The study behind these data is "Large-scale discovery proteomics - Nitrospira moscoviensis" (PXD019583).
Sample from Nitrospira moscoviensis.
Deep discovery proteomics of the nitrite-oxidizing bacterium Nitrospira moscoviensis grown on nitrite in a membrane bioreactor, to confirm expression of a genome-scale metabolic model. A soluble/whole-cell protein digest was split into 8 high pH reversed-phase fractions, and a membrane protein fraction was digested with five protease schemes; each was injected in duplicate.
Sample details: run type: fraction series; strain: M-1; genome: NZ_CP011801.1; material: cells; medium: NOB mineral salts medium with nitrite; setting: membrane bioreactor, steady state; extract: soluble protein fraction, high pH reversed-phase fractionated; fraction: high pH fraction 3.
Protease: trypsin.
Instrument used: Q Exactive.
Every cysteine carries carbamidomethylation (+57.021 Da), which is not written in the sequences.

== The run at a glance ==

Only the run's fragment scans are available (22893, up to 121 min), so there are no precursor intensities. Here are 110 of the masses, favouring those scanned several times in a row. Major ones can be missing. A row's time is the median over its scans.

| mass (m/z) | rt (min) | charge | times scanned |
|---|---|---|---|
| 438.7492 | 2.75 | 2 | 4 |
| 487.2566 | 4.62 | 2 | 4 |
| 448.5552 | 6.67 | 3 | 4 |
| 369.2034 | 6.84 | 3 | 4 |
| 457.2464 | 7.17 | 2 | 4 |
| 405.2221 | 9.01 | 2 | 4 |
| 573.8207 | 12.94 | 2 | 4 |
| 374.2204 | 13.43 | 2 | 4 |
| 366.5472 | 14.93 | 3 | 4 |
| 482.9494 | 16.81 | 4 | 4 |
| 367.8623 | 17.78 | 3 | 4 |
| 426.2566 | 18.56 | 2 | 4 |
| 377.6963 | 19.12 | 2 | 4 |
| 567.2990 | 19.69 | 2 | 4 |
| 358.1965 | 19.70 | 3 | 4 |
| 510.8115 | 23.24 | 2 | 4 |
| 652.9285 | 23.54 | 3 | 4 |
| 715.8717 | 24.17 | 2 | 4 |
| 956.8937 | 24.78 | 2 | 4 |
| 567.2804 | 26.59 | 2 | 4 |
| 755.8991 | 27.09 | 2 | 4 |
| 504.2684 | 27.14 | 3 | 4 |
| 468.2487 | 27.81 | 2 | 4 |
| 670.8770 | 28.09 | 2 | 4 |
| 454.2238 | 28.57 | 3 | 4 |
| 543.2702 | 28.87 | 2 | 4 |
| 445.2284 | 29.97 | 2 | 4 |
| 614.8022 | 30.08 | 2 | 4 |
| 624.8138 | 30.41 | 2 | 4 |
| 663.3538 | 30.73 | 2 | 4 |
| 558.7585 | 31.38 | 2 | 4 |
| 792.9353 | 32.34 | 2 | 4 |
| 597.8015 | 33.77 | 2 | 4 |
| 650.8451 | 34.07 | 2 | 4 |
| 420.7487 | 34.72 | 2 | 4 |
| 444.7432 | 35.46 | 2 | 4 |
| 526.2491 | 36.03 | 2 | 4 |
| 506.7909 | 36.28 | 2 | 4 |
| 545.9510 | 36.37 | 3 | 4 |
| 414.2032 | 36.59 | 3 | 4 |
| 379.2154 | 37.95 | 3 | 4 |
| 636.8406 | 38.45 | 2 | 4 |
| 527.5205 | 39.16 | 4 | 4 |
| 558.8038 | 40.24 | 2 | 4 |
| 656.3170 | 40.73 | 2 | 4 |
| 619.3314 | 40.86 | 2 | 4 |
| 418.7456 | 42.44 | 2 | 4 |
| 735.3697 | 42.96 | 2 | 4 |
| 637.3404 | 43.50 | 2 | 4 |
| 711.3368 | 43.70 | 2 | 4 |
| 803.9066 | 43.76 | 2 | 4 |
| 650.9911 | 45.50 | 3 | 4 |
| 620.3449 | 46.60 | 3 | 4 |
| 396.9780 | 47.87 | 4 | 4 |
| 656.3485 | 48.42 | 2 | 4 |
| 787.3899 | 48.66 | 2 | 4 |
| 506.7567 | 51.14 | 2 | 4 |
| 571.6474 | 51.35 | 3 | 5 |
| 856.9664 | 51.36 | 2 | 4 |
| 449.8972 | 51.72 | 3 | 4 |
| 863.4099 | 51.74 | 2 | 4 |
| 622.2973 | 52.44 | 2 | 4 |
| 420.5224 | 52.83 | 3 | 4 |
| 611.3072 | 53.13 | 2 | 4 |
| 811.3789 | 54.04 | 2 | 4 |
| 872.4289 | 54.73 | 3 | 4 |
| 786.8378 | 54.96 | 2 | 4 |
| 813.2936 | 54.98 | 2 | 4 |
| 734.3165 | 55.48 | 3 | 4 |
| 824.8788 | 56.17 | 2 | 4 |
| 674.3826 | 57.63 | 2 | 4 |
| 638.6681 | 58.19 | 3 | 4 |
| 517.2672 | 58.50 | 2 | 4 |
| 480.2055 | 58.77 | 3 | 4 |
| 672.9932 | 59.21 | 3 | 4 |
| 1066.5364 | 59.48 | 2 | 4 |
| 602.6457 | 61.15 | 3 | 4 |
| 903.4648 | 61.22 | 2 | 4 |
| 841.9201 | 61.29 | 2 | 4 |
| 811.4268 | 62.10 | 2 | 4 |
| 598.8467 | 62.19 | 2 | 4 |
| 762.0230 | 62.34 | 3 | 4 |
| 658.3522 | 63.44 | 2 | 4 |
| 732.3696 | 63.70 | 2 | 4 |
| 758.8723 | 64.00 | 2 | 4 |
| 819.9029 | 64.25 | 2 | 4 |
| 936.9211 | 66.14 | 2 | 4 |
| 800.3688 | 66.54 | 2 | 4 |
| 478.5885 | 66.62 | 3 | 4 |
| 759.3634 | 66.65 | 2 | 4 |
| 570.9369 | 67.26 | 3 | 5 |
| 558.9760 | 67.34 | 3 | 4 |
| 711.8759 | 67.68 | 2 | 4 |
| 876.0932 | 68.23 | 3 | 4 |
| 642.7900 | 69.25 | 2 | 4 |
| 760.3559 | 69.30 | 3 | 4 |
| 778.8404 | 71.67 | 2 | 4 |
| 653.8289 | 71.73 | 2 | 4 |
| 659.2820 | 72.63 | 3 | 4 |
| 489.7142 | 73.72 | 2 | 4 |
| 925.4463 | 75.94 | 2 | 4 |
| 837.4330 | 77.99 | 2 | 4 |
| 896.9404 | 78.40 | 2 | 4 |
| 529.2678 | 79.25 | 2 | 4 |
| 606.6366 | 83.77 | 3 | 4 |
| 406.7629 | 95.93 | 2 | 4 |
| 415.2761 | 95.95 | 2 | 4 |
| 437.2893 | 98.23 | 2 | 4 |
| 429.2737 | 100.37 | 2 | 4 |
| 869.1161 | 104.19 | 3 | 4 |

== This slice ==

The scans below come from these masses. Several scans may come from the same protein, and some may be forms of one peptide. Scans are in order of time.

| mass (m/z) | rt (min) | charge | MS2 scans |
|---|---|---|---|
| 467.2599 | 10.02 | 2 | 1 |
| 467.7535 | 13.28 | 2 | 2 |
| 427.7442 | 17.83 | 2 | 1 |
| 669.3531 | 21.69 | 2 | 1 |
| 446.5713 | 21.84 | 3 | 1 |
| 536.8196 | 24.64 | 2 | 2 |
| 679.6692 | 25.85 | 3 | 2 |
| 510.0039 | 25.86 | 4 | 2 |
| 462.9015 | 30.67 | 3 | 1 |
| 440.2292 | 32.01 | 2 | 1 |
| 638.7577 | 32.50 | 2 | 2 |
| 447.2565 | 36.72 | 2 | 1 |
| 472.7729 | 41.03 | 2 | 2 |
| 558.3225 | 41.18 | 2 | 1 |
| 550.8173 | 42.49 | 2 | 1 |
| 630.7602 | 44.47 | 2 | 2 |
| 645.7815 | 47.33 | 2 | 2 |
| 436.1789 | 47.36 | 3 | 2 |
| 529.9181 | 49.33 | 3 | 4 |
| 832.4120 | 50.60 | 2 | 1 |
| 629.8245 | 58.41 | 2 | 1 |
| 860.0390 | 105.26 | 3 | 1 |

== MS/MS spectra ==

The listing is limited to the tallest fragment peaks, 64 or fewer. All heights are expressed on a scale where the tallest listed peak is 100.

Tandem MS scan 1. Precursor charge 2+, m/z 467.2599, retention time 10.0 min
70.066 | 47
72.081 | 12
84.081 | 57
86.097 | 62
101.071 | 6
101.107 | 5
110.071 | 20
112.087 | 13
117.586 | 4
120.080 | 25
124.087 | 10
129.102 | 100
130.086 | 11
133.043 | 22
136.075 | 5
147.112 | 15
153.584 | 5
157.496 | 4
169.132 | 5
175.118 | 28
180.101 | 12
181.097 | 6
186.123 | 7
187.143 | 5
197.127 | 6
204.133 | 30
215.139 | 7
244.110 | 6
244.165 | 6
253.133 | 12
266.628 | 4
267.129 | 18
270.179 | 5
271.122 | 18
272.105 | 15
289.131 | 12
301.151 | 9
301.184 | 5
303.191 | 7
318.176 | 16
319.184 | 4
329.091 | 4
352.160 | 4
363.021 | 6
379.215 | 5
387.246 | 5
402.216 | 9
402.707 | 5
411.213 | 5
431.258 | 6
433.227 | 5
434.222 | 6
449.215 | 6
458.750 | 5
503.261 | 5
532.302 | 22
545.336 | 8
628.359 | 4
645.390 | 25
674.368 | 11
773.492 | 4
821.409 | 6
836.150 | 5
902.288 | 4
Assignments: 147.11 y1 +K, 204.13 y2 +G, 318.18 y3 +N, 431.26 y4 +L, 532.30 y5 +T, 645.39 y6 +I, 773.49 y7 +K, 387.25 y7^2+, 289.13 b2 +CK, 402.22 b3 +I, 503.26 b4 +T, 129.10 y1-H2O, 130.09 y1-NH3, 186.12 y2-H2O, 301.15 y3-NH3, 628.36 y6-NH3, 271.12 b2-H2O, 272.11 b2-NH3, 133.04 a1, 458.75 parent-NH3^2+, 84.08 K-NH3 immonium, 86.10 L/I immonium, 101.11 K immonium
Candidate: CKITLNGK
Probability correct: 0.99

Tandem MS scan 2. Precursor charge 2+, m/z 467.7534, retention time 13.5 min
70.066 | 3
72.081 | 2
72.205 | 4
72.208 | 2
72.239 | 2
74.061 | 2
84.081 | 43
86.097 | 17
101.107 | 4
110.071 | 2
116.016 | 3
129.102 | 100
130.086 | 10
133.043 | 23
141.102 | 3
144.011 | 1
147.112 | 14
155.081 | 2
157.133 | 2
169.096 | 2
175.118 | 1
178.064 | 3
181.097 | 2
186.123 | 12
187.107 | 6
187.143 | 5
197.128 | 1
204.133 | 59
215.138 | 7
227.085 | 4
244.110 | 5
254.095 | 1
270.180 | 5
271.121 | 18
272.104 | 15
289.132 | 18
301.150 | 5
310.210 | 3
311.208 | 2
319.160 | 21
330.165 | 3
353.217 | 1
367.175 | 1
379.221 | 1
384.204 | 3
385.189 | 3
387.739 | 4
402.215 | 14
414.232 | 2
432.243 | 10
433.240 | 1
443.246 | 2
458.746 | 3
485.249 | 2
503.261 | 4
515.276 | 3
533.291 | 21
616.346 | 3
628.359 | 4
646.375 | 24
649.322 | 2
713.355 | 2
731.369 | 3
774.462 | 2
Against scan 1, this peptide measures about 0.99 Da heavier. The peaks in common include that scan's b2, b3, b4, y1 and y2. Moved by the same mass: scan 1's y3 to 319.16, y4 to 432.24, y5 to 533.29, y6 to 646.38, y7 to 774.46.
Assignments: 147.11 y1 +K, 204.13 y2 +G, 319.16 y3 +N[Deamidated], 432.24 y4 +L, 533.29 y5 +T, 646.38 y6 +I, 774.46 y7 +K, 387.74 y7^2+, 289.13 b2 +CK, 402.22 b3 +I, 503.26 b4 +T, 616.35 b5 +L, 731.37 b6 +N[Deamidated], 129.10 y1-H2O, 130.09 y1-NH3, 186.12 y2-H2O, 187.11 y2-NH3, 301.15 y3-H2O, 414.23 y4-H2O, 515.28 y5-H2O, 628.36 y6-H2O, 379.22 y7-NH3^2+, 271.12 b2-H2O, 272.10 b2-NH3, 384.20 b3-H2O, 385.19 b3-NH3, 485.25 b4-H2O, 713.36 b6-H2O, 133.04 a1, 458.75 parent-H2O^2+, 187.14 int IT-CO, 197.13 int IT-H2O, 215.14 int IT, 330.17 int TLN[Deamidated], 443.25 int ITLN[Deamidated], 74.06 T immonium, 84.08 K-NH3 immonium, 86.10 L/I immonium, 101.11 K immonium
Candidate: CKITLN[Deamidated]GK
Probability correct: 0.99

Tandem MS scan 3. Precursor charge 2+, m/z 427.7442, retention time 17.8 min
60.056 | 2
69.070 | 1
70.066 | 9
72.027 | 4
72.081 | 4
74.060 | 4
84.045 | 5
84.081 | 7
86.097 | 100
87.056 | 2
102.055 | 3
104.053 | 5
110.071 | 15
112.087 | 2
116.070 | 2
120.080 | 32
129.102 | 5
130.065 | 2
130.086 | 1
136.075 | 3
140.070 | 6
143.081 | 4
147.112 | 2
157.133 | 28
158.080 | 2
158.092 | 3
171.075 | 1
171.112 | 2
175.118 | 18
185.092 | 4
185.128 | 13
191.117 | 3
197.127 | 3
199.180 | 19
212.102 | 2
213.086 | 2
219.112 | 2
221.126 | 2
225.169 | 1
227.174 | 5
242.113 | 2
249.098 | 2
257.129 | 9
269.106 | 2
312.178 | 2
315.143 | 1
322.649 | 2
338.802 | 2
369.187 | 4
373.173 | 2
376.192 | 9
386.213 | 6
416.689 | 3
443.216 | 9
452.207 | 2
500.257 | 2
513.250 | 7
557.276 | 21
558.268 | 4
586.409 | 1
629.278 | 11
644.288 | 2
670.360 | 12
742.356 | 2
Assignments: 175.12 y1 +R, 386.21 y3 +PN, 500.26 y4 +N, 557.28 y5 +G, 670.36 y6 +I, 185.13 b2 +AL, 158.09 y1-NH3, 369.19 y3-NH3, 157.13 a2, 171.11 int IG, 199.18 int LI-CO, 212.10 int NP, 227.17 int LI, 70.07 P immonium, 86.10 L/I immonium, 87.06 N immonium, 112.09 R-NH3 immonium
Candidate: ALIGNPNR
Probability correct: 0.99

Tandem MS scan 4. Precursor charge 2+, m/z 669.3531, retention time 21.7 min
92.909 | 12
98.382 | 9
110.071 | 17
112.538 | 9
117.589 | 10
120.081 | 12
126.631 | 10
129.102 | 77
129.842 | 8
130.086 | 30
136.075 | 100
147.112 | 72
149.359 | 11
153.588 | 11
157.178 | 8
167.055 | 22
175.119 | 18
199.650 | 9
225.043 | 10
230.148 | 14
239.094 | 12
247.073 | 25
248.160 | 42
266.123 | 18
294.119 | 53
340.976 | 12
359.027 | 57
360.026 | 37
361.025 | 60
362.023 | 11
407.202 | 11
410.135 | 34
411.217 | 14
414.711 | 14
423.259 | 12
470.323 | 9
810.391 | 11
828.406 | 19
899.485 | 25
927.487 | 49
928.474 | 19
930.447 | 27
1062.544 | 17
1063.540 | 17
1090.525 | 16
Assignments: 147.11 y1 +K, 248.16 y2 +T, 411.22 y3 +Y, 828.41 b8, 414.71 b8^2+, 927.49 b9 +V, 1090.53 b10 +Y, 129.10 y1-H2O, 130.09 y1-NH3, 230.15 y2-H2O, 810.39 b8-H2O, 899.49 a9, 1062.54 a10, 136.08 Y immonium, 1063.54 a10 iso1
Candidate: SELRPTGSVYTK
Probability correct: 0.90

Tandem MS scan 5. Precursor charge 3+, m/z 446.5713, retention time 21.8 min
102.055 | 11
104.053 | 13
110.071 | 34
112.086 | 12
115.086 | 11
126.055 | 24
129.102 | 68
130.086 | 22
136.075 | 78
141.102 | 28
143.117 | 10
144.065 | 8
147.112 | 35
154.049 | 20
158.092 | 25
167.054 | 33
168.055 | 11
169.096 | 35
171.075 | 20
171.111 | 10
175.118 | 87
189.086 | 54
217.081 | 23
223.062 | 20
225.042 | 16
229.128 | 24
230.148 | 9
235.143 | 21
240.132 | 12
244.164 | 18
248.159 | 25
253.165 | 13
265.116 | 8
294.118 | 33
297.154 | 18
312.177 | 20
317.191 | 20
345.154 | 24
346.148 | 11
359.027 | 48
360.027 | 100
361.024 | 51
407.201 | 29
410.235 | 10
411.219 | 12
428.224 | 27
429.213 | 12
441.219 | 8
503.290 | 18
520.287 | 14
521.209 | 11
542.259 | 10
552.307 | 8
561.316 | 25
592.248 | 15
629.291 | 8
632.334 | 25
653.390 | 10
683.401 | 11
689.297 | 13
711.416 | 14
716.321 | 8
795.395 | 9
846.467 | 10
The same neutral mass as scan 4, at another charge and at about the same time. Recurring here: that scan's y1, y2 and y3.
Assignments: 147.11 y1 +K, 248.16 y2 +T, 411.22 y3 +Y, 561.32 y10^2+, 217.08 b2 +SE, 129.10 y1-H2O, 130.09 y1-NH3, 230.15 y2-H2O, 552.31 y10-H2O^2+, 189.09 a2, 102.06 E immonium, 112.09 R-NH3 immonium, 136.08 Y immonium
Candidate: SELRPTGSVYTK
Probability correct: 0.90

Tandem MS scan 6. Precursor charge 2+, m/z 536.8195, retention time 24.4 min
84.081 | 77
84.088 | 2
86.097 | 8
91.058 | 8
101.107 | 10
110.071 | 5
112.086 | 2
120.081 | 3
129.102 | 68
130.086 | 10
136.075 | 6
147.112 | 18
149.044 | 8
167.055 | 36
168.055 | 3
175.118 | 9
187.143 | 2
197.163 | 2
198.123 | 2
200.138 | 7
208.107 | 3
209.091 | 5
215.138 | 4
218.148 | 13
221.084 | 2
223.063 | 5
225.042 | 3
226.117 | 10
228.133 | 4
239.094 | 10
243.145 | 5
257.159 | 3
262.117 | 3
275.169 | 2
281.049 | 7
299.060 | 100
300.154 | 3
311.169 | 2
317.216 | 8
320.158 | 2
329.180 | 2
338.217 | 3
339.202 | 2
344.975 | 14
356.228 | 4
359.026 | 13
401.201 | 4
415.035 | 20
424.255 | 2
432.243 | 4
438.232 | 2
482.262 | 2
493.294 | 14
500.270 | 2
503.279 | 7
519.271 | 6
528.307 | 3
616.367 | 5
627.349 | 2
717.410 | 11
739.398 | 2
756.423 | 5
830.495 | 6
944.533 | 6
Assignments: 147.11 y1 +K, 218.15 y2 +A, 317.22 y3 +V, 432.24 y4 +D, 503.28 y5 +A, 616.37 y6 +I, 717.41 y7 +T, 830.50 y8 +I, 944.53 y9 +N, 243.15 b2 +KN, 356.23 b3 +I, 756.42 b7, 129.10 y1-H2O, 130.09 y1-NH3, 200.14 y2-H2O, 226.12 b2-NH3, 338.22 b3-H2O, 339.20 b3-NH3, 739.40 b7-NH3, 101.11 a1, 528.31 parent-NH3^2+, 300.15 int IAD, 311.17 int NIT-H2O, 329.18 int NIT, 401.20 int TIAD, 84.08 K-NH3 immonium, 86.10 L/I immonium
Candidate: KNITIADVAK
Probability correct: 0.99

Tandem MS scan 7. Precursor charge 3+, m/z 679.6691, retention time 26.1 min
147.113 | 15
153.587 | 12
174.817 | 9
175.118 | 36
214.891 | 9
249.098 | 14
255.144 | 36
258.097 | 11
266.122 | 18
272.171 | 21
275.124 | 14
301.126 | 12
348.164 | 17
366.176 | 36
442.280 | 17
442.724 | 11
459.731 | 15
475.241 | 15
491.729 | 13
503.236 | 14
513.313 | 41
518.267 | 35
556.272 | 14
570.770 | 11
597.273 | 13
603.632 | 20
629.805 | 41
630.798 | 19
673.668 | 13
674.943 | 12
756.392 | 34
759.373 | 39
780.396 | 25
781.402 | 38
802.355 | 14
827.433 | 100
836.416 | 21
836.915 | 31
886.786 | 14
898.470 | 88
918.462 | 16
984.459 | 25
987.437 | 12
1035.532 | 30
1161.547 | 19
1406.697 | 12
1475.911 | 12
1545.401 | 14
Assignments: 175.12 y1 +R, 272.17 y2 +P, 442.28 y4 +GL, 513.31 y5 +A, 756.39 y7 +NE, 827.43 y8 +A, 898.47 y9 +A, 1035.53 y10 +H, 518.27 y10^2+, 1406.70 y14, 836.42 y16^2+ +HQ, 603.63 y17^3+ +H, 366.18 b3 +LDH, 503.24 b4 +H, 802.36 b7 +QGN, 255.14 y2-NH3, 759.37 y15-NH3^2+, 348.16 b3-H2O, 984.46 b9-H2O, 597.27 b11-NH3^2+, 475.24 a4, 673.67 parent-H2O^3+, 266.12 int HQ, 275.12 int HH, 836.92 y16^2+ iso1
Candidate: LDHHQGNVTHAANEAGLPR
Probability correct: 0.99

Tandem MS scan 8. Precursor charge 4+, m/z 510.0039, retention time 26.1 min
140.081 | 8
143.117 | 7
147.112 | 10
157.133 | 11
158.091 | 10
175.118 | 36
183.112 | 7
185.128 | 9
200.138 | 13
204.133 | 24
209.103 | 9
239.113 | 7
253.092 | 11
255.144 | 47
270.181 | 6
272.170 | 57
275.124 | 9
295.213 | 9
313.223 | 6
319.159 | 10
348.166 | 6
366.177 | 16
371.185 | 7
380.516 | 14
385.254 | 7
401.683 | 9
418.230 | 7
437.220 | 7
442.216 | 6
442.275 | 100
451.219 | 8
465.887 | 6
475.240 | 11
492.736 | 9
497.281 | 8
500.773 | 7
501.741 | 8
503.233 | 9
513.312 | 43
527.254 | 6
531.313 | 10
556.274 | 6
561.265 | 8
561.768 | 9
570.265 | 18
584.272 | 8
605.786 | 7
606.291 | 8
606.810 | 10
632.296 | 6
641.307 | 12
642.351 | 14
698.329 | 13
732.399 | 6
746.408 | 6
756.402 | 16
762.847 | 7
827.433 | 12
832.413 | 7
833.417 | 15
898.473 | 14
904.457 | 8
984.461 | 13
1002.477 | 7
Same neutral mass as scan 7, in a different charge state and at about the same time. Recurring here: that scan's b4, y1, y2, y4, y5, y7, y8 and y9.
Assignments: 175.12 y1 +R, 272.17 y2 +P, 385.25 y3 +L, 442.28 y4 +G, 513.31 y5 +A, 642.35 y6 +E, 756.40 y7 +N, 827.43 y8 +A, 898.47 y9 +A, 366.18 b3 +LDH, 503.23 b4 +H, 401.68 b7^2+ +QGN, 451.22 b8^2+ +V, 1002.48 b9 +T, 501.74 b9^2+, 570.27 b10^2+ +H, 380.52 b10^3+, 605.79 b11^2+ +A, 641.31 b12^2+ +A, 698.33 b13^2+ +N, 465.89 b13^3+, 762.85 b14^2+ +E, 158.09 y1-NH3, 255.14 y2-NH3, 348.17 b3-H2O, 442.22 b8-H2O^2+, 984.46 b9-H2O, 492.74 b9-H2O^2+, 561.27 b10-H2O^2+, 632.30 b12-H2O^2+, 475.24 a4, 209.10 int HA, 239.11 int TH, 253.09 int DH, 275.12 int HH, 561.77 b10-H2O^2+ iso1, 606.29 b11^2+ iso1
Candidate: LDHHQGNVTHAANEAGLPR
Probability correct: 0.99

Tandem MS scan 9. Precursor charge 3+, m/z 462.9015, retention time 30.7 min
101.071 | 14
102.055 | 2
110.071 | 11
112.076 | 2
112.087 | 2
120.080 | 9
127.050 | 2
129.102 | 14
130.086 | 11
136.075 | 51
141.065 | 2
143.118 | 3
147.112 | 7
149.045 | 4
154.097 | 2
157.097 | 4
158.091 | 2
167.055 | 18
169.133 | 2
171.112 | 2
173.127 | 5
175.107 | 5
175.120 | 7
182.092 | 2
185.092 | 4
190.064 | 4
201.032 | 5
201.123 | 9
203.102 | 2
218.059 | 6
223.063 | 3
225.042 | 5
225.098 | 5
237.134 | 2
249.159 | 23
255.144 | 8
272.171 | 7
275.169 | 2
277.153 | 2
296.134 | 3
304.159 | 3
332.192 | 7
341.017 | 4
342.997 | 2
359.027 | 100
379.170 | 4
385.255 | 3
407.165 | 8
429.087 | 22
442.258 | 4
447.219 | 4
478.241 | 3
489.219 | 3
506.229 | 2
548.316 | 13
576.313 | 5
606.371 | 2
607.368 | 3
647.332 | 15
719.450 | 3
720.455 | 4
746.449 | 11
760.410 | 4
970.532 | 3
Assignments: 175.12 y1 +R, 272.17 y2 +P, 385.26 y3 +L, 548.32 y4 +Y, 746.45 y6 +VV, 442.26 y7^2+ +H, 970.53 y8 +S, 218.06 b2 +GC, 158.09 y1-NH3, 255.14 y2-NH3, 576.31 y10-H2O^2+, 190.06 a2, 296.13 int ASH, 101.07 Q immonium, 110.07 H immonium, 112.09 R-NH3 immonium, 136.08 Y immonium
Candidate: GCQASHVVYLPR
Probability correct: 0.99

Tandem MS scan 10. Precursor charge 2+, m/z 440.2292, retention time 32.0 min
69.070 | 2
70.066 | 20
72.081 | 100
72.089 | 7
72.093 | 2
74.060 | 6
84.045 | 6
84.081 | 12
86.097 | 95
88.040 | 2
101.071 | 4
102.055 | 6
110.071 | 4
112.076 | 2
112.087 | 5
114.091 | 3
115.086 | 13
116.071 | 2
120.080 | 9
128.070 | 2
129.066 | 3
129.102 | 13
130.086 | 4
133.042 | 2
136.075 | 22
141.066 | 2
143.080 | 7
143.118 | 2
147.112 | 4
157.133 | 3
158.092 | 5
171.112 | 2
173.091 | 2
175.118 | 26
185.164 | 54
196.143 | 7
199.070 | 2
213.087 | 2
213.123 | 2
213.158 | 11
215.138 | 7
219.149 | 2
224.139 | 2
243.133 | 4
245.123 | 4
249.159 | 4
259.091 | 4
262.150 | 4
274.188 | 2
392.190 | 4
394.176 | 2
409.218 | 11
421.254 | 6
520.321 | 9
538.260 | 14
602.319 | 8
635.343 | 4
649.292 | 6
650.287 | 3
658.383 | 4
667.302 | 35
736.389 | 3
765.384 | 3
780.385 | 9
Assignments: 175.12 y1 +R, 262.15 y2 +S, 409.22 y3 +F, 538.26 y4 +E, 667.30 y5 +E, 780.39 y6 +L, 213.16 b2 +VL, 158.09 y1-NH3, 245.12 y2-NH3, 392.19 y3-NH3, 649.29 y5-H2O, 185.16 a2, 215.14 int LE-CO, 243.13 int LE, 259.09 int EE, 72.08 V immonium, 84.05 E-H2O immonium, 86.10 L/I immonium, 102.06 E immonium, 112.09 R-NH3 immonium, 120.08 F immonium
Candidate: VLEEFSR
Probability correct: 0.99

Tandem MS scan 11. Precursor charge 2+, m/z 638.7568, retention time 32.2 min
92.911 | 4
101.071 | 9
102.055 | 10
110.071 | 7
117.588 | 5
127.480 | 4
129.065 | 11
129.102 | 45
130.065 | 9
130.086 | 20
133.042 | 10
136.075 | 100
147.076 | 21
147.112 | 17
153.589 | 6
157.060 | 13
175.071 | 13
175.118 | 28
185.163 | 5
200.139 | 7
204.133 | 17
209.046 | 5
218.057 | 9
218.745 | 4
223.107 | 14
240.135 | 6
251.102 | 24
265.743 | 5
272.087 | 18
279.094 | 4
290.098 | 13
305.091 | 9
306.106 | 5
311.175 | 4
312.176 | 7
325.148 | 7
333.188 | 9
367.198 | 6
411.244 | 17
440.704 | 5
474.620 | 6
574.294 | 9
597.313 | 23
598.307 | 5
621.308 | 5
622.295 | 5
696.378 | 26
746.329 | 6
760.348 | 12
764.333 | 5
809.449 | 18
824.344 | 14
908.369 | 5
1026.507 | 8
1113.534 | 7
Assignments: 147.11 y1 +K, 333.19 y2 +W, 824.34 y7, 175.07 b2 +SS, 290.10 b3 +D, 129.10 y1-H2O, 130.09 y1-NH3, 574.29 y5-CH4SO, 157.06 b2-H2O, 272.09 b3-H2O, 147.08 a2, 102.06 E immonium, 136.08 Y immonium
Candidate: SSDYGESM[Oxidation]AWK
Probability correct: 0.98

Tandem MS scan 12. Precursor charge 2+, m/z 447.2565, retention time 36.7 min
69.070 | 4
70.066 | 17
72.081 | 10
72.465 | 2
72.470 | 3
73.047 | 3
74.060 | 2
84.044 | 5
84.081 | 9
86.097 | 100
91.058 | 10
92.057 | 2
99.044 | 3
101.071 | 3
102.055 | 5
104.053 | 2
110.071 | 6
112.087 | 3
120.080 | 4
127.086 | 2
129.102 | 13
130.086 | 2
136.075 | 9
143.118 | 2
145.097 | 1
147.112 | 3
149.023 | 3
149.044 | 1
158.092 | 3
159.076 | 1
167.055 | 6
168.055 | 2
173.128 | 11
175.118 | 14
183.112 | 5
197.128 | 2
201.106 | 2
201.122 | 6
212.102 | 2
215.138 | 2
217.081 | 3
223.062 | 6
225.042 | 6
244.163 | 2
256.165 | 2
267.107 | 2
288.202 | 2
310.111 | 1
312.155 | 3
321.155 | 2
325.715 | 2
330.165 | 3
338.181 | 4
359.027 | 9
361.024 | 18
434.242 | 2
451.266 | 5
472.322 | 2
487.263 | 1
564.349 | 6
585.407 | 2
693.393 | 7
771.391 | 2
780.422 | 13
Assignments: 175.12 y1 +R, 338.18 y2 +Y, 451.27 y3 +L, 564.35 y4 +I, 693.39 y5 +E, 780.42 y6 +S, 201.12 b2 +IS, 330.17 b3 +E, 158.09 y1-NH3, 321.16 y2-NH3, 434.24 y3-NH3, 183.11 b2-H2O, 312.16 b3-H2O, 173.13 a2, 217.08 int SE, 84.04 E-H2O immonium, 86.10 L/I immonium, 102.06 E immonium, 112.09 R-NH3 immonium, 136.08 Y immonium
Candidate: ISEILYR
Probability correct: 0.99

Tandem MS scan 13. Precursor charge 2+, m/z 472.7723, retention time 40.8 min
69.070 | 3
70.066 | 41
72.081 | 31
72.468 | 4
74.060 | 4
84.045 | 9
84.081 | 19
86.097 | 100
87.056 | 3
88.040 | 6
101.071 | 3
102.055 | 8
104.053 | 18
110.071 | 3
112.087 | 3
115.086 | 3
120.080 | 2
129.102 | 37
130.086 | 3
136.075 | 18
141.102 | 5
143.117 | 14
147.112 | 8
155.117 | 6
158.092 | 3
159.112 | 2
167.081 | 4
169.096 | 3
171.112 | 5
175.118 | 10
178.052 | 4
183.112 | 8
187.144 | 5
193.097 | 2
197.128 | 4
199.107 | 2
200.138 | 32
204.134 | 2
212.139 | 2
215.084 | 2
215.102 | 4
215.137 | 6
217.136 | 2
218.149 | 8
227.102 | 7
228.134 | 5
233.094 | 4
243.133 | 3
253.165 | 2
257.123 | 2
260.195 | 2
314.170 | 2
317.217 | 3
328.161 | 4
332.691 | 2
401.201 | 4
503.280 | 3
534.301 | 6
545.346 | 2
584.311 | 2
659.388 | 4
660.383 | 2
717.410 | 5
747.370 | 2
Compared with scan 6, the neutral mass is about 128.09 Da lighter. Shared peaks include that scan's y1, y2, y3, y5 and y7. Shifted by that mass: scan 6's b3 to 228.13 (b2 here).
Assignments: 147.11 y1 +K, 218.15 y2 +A, 317.22 y3 +V, 503.28 y5 +AD, 717.41 y7 +TI, 228.13 b2 +NI, 129.10 y1-H2O, 130.09 y1-NH3, 87.06 a1, 200.14 a2, 401.20 int TIAD, 72.08 V immonium, 74.06 T immonium, 84.08 K-NH3 immonium, 86.10 L/I immonium, 88.04 D immonium
Candidate: NITIADVAK
Probability correct: 0.98

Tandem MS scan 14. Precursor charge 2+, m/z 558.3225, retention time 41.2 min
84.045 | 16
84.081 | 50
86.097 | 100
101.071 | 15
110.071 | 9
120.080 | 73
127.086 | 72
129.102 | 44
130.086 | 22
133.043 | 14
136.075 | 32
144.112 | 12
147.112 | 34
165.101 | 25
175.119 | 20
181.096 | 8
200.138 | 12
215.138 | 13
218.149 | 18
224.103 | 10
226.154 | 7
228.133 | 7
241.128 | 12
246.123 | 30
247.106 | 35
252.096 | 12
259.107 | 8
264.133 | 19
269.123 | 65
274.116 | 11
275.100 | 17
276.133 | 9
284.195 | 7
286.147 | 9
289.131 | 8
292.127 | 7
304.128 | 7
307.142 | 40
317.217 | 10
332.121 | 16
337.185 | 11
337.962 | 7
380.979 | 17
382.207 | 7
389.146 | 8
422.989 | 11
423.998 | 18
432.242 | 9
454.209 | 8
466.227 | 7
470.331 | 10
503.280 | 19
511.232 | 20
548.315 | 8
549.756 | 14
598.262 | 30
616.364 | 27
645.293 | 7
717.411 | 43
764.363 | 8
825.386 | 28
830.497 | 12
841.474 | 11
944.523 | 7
Relative to scan 6, the neutral mass is about 43.01 Da heavier. Shared peaks include scan 6's y1, y2, y3, y4, y5, y6, y7 and y8. Moved by the same mass: scan 6's b2 to 286.15.
Assignments: 147.11 y1 +K, 218.15 y2 +A, 317.22 y3 +V, 432.24 y4 +D, 503.28 y5 +A, 616.36 y6 +I, 717.41 y7 +T, 830.50 y8 +I, 286.15 b2 +[Carbamyl]-KN, 129.10 y1-H2O, 130.09 y1-NH3, 200.14 y2-H2O, 269.12 b2-NH3, 382.21 b3-NH3, 144.11 a1, 84.08 K-NH3 immonium, 86.10 L/I immonium
Candidate: [Carbamyl]-KNITIADVAK
Probability correct: 0.80
Other candidates: K[Carbamyl]NITIADVAK (prob. 0.10)
These differ only in where the modification sits.

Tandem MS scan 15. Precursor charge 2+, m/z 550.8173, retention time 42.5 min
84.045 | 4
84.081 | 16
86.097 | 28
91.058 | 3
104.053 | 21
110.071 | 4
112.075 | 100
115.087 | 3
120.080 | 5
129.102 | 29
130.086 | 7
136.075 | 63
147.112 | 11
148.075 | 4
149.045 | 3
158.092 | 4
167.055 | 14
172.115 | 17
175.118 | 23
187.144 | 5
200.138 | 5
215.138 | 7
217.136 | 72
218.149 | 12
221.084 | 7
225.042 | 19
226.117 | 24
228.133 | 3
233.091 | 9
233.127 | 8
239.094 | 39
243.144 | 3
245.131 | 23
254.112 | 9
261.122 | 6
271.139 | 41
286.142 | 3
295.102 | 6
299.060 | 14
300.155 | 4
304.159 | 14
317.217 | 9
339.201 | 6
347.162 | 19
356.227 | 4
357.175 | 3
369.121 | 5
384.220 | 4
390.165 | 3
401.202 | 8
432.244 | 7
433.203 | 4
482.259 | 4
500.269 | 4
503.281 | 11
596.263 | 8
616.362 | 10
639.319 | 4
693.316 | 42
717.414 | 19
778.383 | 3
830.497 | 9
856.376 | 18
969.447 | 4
Compared with scan 6, this peptide measures about 28.00 Da heavier. Shared peaks include scan 6's y1, y2, y3, y4, y5, y6, y7 and y8. Moved by the same mass: scan 6's b2 to 271.14, b3 to 384.22.
Assignments: 147.11 y1 +K, 218.15 y2 +A, 317.22 y3 +V, 432.24 y4 +D, 503.28 y5 +A, 616.36 y6 +I, 717.41 y7 +T, 830.50 y8 +I, 271.14 b2 +K[Formyl]N, 384.22 b3 +I, 130.09 y1-NH3, 200.14 y2-H2O, 254.11 b2-NH3, 129.10 a1, 243.14 a2, 356.23 a3, 300.16 int IAD, 357.18 int ADVA, 401.20 int TIAD, 84.08 K-NH3 immonium, 86.10 L/I immonium
Candidate: K[Formyl]NITIADVAK
Probability correct: 0.90

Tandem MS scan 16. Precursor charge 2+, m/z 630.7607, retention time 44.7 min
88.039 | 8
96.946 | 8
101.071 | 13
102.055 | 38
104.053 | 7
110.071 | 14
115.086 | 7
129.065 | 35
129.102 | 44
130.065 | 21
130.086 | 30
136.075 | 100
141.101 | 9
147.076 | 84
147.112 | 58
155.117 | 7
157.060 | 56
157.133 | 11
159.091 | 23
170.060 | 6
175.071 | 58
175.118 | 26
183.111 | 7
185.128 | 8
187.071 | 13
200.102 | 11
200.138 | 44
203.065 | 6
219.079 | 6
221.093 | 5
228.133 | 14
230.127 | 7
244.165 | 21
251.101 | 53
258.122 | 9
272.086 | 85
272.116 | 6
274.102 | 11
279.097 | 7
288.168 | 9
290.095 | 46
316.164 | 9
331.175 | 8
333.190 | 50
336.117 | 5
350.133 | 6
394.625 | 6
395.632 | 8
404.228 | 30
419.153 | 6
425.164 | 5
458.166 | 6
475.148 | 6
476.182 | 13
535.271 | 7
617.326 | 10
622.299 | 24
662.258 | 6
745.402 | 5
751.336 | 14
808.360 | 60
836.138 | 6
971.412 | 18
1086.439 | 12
Compared with scan 11, this peptide measures about 15.99 Da lighter. The peaks in common include scan 11's b2, b3, y1 and y2. Shifted by that mass: that scan's y7 to 808.36.
Assignments: 147.11 y1 +K, 333.19 y2 +W, 404.23 y3 +A, 535.27 y4 +M, 622.30 y5 +S, 751.34 y6 +E, 808.36 y7 +G, 971.41 y8 +Y, 1086.44 y9 +D, 175.07 b2 +SS, 290.10 b3 +D, 129.10 y1-H2O, 130.09 y1-NH3, 316.16 y2-NH3, 157.06 b2-H2O, 272.09 b3-H2O, 147.08 a2, 187.07 int GE, 203.07 int SD, 219.08 int SM, 221.09 int YG, 230.13 int AW-CO, 251.10 int DY-CO, 258.12 int AW, 274.10 int GES, 279.10 int DY, 336.12 int DYG, 350.13 int YGE, 88.04 D immonium, 102.06 E immonium, 104.05 M immonium, 136.08 Y immonium, 159.09 W immonium
Candidate: SSDYGESMAWK
Probability correct: 0.99

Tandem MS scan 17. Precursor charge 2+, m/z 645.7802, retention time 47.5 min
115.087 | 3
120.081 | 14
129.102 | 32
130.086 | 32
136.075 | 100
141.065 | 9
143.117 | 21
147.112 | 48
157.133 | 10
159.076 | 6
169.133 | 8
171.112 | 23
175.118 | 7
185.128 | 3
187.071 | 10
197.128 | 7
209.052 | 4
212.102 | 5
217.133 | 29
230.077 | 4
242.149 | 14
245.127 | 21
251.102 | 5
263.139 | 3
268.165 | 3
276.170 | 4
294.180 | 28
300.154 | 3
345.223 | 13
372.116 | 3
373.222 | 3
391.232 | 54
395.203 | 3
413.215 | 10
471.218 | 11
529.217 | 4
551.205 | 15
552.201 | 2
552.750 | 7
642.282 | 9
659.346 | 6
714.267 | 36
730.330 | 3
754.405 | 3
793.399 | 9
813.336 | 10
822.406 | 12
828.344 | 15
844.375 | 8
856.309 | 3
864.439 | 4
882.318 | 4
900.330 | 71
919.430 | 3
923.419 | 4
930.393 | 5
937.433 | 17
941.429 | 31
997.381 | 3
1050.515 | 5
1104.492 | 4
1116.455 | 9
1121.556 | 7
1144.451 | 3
Assignments: 147.11 y1 +K, 294.18 y2 +F, 391.23 y3 +P, 730.33 y6 +TTD[Cation:Na], 844.38 y7 +N, 941.43 y8 +P, 471.22 y8^2+, 1104.49 y9 +Y, 552.75 y9^2+, 187.07 b2 +AD, 900.33 b8, 997.38 b9 +P, 1144.45 b10 +F, 129.10 y1-H2O, 130.09 y1-NH3, 276.17 y2-H2O, 373.22 y3-H2O, 923.42 y8-H2O, 882.32 b8-H2O, 159.08 a2, 1116.46 a10, 212.10 int PN, 217.13 int PF-CO, 245.13 int PF, 551.21 int PNTTD[Cation:Na], 120.08 F immonium, 136.08 Y immonium
Candidate: ADYPNTTDPFK with a sodium ion in place of a proton (+21.982 Da); the site is not settled
Probability correct: 0.90

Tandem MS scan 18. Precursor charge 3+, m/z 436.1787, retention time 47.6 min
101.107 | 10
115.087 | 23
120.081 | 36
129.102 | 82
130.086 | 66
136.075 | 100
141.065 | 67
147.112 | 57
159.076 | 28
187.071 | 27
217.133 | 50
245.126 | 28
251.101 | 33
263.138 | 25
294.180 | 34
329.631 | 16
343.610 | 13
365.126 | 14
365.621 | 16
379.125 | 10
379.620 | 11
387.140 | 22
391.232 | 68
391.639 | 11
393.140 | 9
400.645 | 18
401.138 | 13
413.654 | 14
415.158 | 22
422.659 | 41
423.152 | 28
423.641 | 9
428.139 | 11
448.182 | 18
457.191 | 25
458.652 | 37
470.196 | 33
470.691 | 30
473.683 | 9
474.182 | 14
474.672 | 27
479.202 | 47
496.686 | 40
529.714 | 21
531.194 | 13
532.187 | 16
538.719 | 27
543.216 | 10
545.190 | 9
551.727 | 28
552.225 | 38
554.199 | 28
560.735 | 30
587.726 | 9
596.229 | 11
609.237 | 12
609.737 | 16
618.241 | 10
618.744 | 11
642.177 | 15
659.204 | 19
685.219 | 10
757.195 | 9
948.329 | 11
Against scan 17, this peptide measures about 15.97 Da heavier. Recurring here: that scan's b2, y1, y2 and y3. Shifted by that mass, divided by the ion's charge: that scan's y8^2+ to 479.20, y9^2+ to 560.74.
Assignments: 147.11 y1 +K, 294.18 y2 +F, 391.23 y3 +P, 479.20 y8^2+, 560.74 y9^2+ +Y, 618.24 y10^2+ +D, 187.07 b2 +AD, 129.10 y1-H2O, 130.09 y1-NH3, 470.20 y8-H2O^2+, 470.69 y8-NH3^2+, 551.73 y9-H2O^2+, 552.23 y9-NH3^2+, 609.24 y10-H2O^2+, 609.74 y10-NH3^2+, 543.22 b5-H2O, 159.08 a2, 217.13 int PF-CO, 245.13 int PF, 101.11 K immonium, 120.08 F immonium, 136.08 Y immonium, 618.74 y10^2+ iso1
Candidate: ADYPNTTDPFK plus a calcium ion in place of two protons (+37.947 Da), site not determined
Probability correct: 0.90

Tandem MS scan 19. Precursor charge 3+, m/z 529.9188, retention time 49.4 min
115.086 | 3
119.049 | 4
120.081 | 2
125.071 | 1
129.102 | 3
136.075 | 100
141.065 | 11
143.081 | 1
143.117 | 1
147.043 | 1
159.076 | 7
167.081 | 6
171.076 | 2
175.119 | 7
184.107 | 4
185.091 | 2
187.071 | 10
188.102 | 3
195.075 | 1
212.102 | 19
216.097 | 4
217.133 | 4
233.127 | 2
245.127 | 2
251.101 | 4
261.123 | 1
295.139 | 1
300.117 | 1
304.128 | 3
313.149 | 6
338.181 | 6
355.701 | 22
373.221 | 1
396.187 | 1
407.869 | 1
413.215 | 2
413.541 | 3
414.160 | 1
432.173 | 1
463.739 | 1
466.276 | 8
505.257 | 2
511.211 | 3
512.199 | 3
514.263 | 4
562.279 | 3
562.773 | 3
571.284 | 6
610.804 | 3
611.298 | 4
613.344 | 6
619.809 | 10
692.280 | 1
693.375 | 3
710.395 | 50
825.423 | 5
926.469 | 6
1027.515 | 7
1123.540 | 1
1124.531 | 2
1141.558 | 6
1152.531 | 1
Compared with scan 17, the neutral mass is about 297.19 Da heavier. Recurring here: scan 17's b2. Shifted by that mass, divided by the ion's charge: scan 17's y6 to 1027.52 (y8 here), y7 to 1141.56 (y9 here), y8^2+ to 619.81 (y10^2+ here).
Assignments: 175.12 y1 +R, 338.18 y2 +Y, 466.28 y3 +K, 613.34 y4 +F, 710.40 y5 +P, 355.70 y5^2+, 825.42 y6 +D, 413.22 y6^2+, 926.47 y7 +T, 463.74 y7^2+, 1027.52 y8 +T, 514.26 y8^2+, 1141.56 y9 +N, 571.28 y9^2+, 619.81 y10^2+ +P, 413.54 y10^3+, 187.07 b2 +AD, 693.38 y5-NH3, 505.26 y8-H2O^2+, 1123.54 y9-H2O, 1124.53 y9-NH3, 562.28 y9-H2O^2+, 562.77 y9-NH3^2+, 610.80 y10-H2O^2+, 611.30 y10-NH3^2+, 159.08 a2, 184.11 int PN-CO, 188.10 int NT-CO, 212.10 int PN, 216.10 int NT, 217.13 int PF-CO, 233.13 int YP-CO, 245.13 int PF, 261.12 int YP, 295.14 int PNT-H2O, 313.15 int PNT, 373.22 int PFK, 432.17 int NTTD, 120.08 F immonium, 136.08 Y immonium
Candidate: ADYPNTTDPFKYR
Probability correct: 0.99

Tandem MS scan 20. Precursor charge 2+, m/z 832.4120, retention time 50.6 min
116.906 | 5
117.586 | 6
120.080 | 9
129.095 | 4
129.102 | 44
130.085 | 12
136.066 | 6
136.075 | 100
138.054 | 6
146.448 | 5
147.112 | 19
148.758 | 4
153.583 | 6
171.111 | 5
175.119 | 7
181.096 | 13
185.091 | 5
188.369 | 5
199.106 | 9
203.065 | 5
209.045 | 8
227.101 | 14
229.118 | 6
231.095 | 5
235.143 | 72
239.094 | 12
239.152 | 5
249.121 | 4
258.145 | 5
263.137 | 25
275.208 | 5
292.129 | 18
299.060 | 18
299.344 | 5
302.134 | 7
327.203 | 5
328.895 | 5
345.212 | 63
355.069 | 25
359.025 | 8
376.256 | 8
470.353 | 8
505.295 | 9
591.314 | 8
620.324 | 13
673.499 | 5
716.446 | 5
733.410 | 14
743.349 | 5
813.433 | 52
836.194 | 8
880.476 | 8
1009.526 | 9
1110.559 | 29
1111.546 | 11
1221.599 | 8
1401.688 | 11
Assignments: 147.11 y1 +K, 275.21 y2 +K, 376.26 y3 +T, 505.30 y4 +E, 620.32 y5 +D, 733.41 y6 +L, 880.48 y7 +F, 1009.53 y8 +E, 1110.56 y9 +T, 1401.69 y11 +YQ, 263.14 b2 +YV, 129.10 y1-H2O, 130.09 y1-NH3, 1221.60 y10-NH3, 235.14 a2, 229.12 int LD, 231.10 int TE, 292.13 int YQ, 120.08 F immonium, 136.08 Y immonium
Candidate: YVYQTEFLDETKK
Probability correct: 0.99

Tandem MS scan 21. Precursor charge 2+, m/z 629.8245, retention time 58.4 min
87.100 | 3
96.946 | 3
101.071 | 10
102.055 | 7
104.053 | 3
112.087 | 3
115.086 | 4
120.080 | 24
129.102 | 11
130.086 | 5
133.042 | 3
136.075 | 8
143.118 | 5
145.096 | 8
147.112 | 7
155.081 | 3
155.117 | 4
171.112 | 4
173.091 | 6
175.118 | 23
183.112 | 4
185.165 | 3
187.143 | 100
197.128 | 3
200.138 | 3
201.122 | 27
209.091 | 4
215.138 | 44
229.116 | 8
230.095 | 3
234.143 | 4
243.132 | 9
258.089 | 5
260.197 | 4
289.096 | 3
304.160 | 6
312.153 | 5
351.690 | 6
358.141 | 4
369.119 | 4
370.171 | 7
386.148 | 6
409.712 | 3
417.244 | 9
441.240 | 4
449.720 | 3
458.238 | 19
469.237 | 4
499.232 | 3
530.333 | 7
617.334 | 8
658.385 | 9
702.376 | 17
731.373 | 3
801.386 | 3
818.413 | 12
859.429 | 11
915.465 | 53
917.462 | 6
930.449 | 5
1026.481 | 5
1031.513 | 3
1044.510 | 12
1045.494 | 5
Assignments: 175.12 y1 +R, 304.16 y2 +E, 417.24 y3 +L, 658.39 y5 +QL, 818.41 y6 +C, 409.71 y6^2+, 915.47 y7 +P, 458.24 y7^2+, 1044.51 y8 +E, 215.14 b2 +TL, 801.39 y6-NH3, 449.72 y7-NH3^2+, 197.13 b2-H2O, 187.14 a2, 230.10 int PC-CO, 243.13 int LE, 258.09 int PC, 289.10 int CQ, 386.15 int PCQ, 499.23 int PCQL, 101.07 Q immonium, 102.06 E immonium, 112.09 R-NH3 immonium, 133.04 C(cam) immonium
Candidate: TLEPCQLLER
Probability correct: 0.99

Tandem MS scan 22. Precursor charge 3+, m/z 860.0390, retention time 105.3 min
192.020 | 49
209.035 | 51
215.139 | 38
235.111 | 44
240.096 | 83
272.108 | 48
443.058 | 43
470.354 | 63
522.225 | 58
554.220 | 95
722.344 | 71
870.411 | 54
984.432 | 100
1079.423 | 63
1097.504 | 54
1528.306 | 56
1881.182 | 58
Assignments: 522.23 y4, 722.34 y6 +SL, 984.43 y8 +DF, 1097.50 y9 +I, 1079.42 b10, 240.10 b2-H2O, 554.22 b5-H2O, 235.11 int FS
Candidate: EQANEMFGDGIMSAIDFSLDMEK
Probability correct: 0.60

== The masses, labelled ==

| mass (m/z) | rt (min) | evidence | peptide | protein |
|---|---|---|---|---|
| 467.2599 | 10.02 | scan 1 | CKITLNGK | cynS |
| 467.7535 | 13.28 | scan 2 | CKITLN[Deamidated]GK | cynS |
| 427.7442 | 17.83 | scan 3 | ALIGNPNR | Putative Transposon Tn7 transposition protein TnsB (A0A0K2GJK8) |
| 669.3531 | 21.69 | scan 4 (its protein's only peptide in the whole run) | SELRPTGSVYTK | RNA 2',3'-cyclic phosphodiesterase (A0A0K2GEC6) (rests on one peptide) |
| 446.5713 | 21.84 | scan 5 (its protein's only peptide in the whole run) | SELRPTGSVYTK | RNA 2',3'-cyclic phosphodiesterase (A0A0K2GEC6) (rests on one peptide) |
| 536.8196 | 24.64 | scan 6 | KNITIADVAK | cynS |
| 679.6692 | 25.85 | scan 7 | LDHHQGNVTHAANEAGLPR | Sigma54 dependent transcriptional regulator (A0A0K2GIZ2) |
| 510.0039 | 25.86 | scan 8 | LDHHQGNVTHAANEAGLPR | Sigma54 dependent transcriptional regulator (A0A0K2GIZ2) |
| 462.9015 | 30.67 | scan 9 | GCQASHVVYLPR | Methyltransferase type 11 domain-containing protein (A0A0K2GH13) |
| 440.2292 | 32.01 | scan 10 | VLEEFSR | Sigma54 dependent transcriptional regulator (A0A0K2GIZ2) |
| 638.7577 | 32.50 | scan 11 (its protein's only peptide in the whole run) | SSDYGESM[Oxidation]AWK | cobI (rests on one peptide) |
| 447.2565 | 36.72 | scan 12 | ISEILYR | Sigma54 dependent transcriptional regulator (A0A0K2GIZ2) |
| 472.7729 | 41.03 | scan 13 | NITIADVAK | cynS |
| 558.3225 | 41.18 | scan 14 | [Carbamyl]-KNITIADVAK (site uncertain) | cynS |
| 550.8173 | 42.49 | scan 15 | K[Formyl]NITIADVAK | cynS |
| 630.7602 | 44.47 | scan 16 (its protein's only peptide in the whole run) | SSDYGESMAWK | cobI (rests on one peptide) |
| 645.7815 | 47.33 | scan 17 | ADYPNTTDPFK, carrying a sodium ion in place of a proton (+21.982 Da) at an undetermined site | cynS |
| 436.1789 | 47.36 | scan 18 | ADYPNTTDPFK + a calcium ion in place of two protons (+37.947 Da) (site open) | cynS |
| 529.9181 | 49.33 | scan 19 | ADYPNTTDPFKYR | cynS |
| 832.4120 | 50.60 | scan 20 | YVYQTEFLDETKK | Putative Transposon Tn7 transposition protein TnsB (A0A0K2GJK8) |
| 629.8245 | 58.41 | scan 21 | TLEPCQLLER | Putative Transposon Tn7 transposition protein TnsB (A0A0K2GJK8) |
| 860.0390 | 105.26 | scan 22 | EQANEMFGDGIMSAIDFSLDMEK (uncertain) | cynS, if the peptide is right |

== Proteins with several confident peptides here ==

- Scans 1, 2, 6, 13, 14, 15, 17, 18 and 19: 5 peptides of Cyanate hydratase (cynS, A0A0K2GAS4). These scans cover residues 17-26, 74-86 and 132-139 of its 146 residues. Scan 22 may belong here too.
- Scans 3, 20 and 21: 3 peptides of Putative Transposon Tn7 transposition protein TnsB (NITMOv2_0119, A0A0K2GJK8). These scans cover residues 252-264, 280-287 and 584-593 of its 729 residues.
- Scans 7, 8, 10 and 12: 3 peptides of Sigma54 dependent transcriptional regulator (NITMOv2_4539, A0A0K2GIZ2). These scans cover residues 133-139, 424-430 and 437-455 of its 472 residues.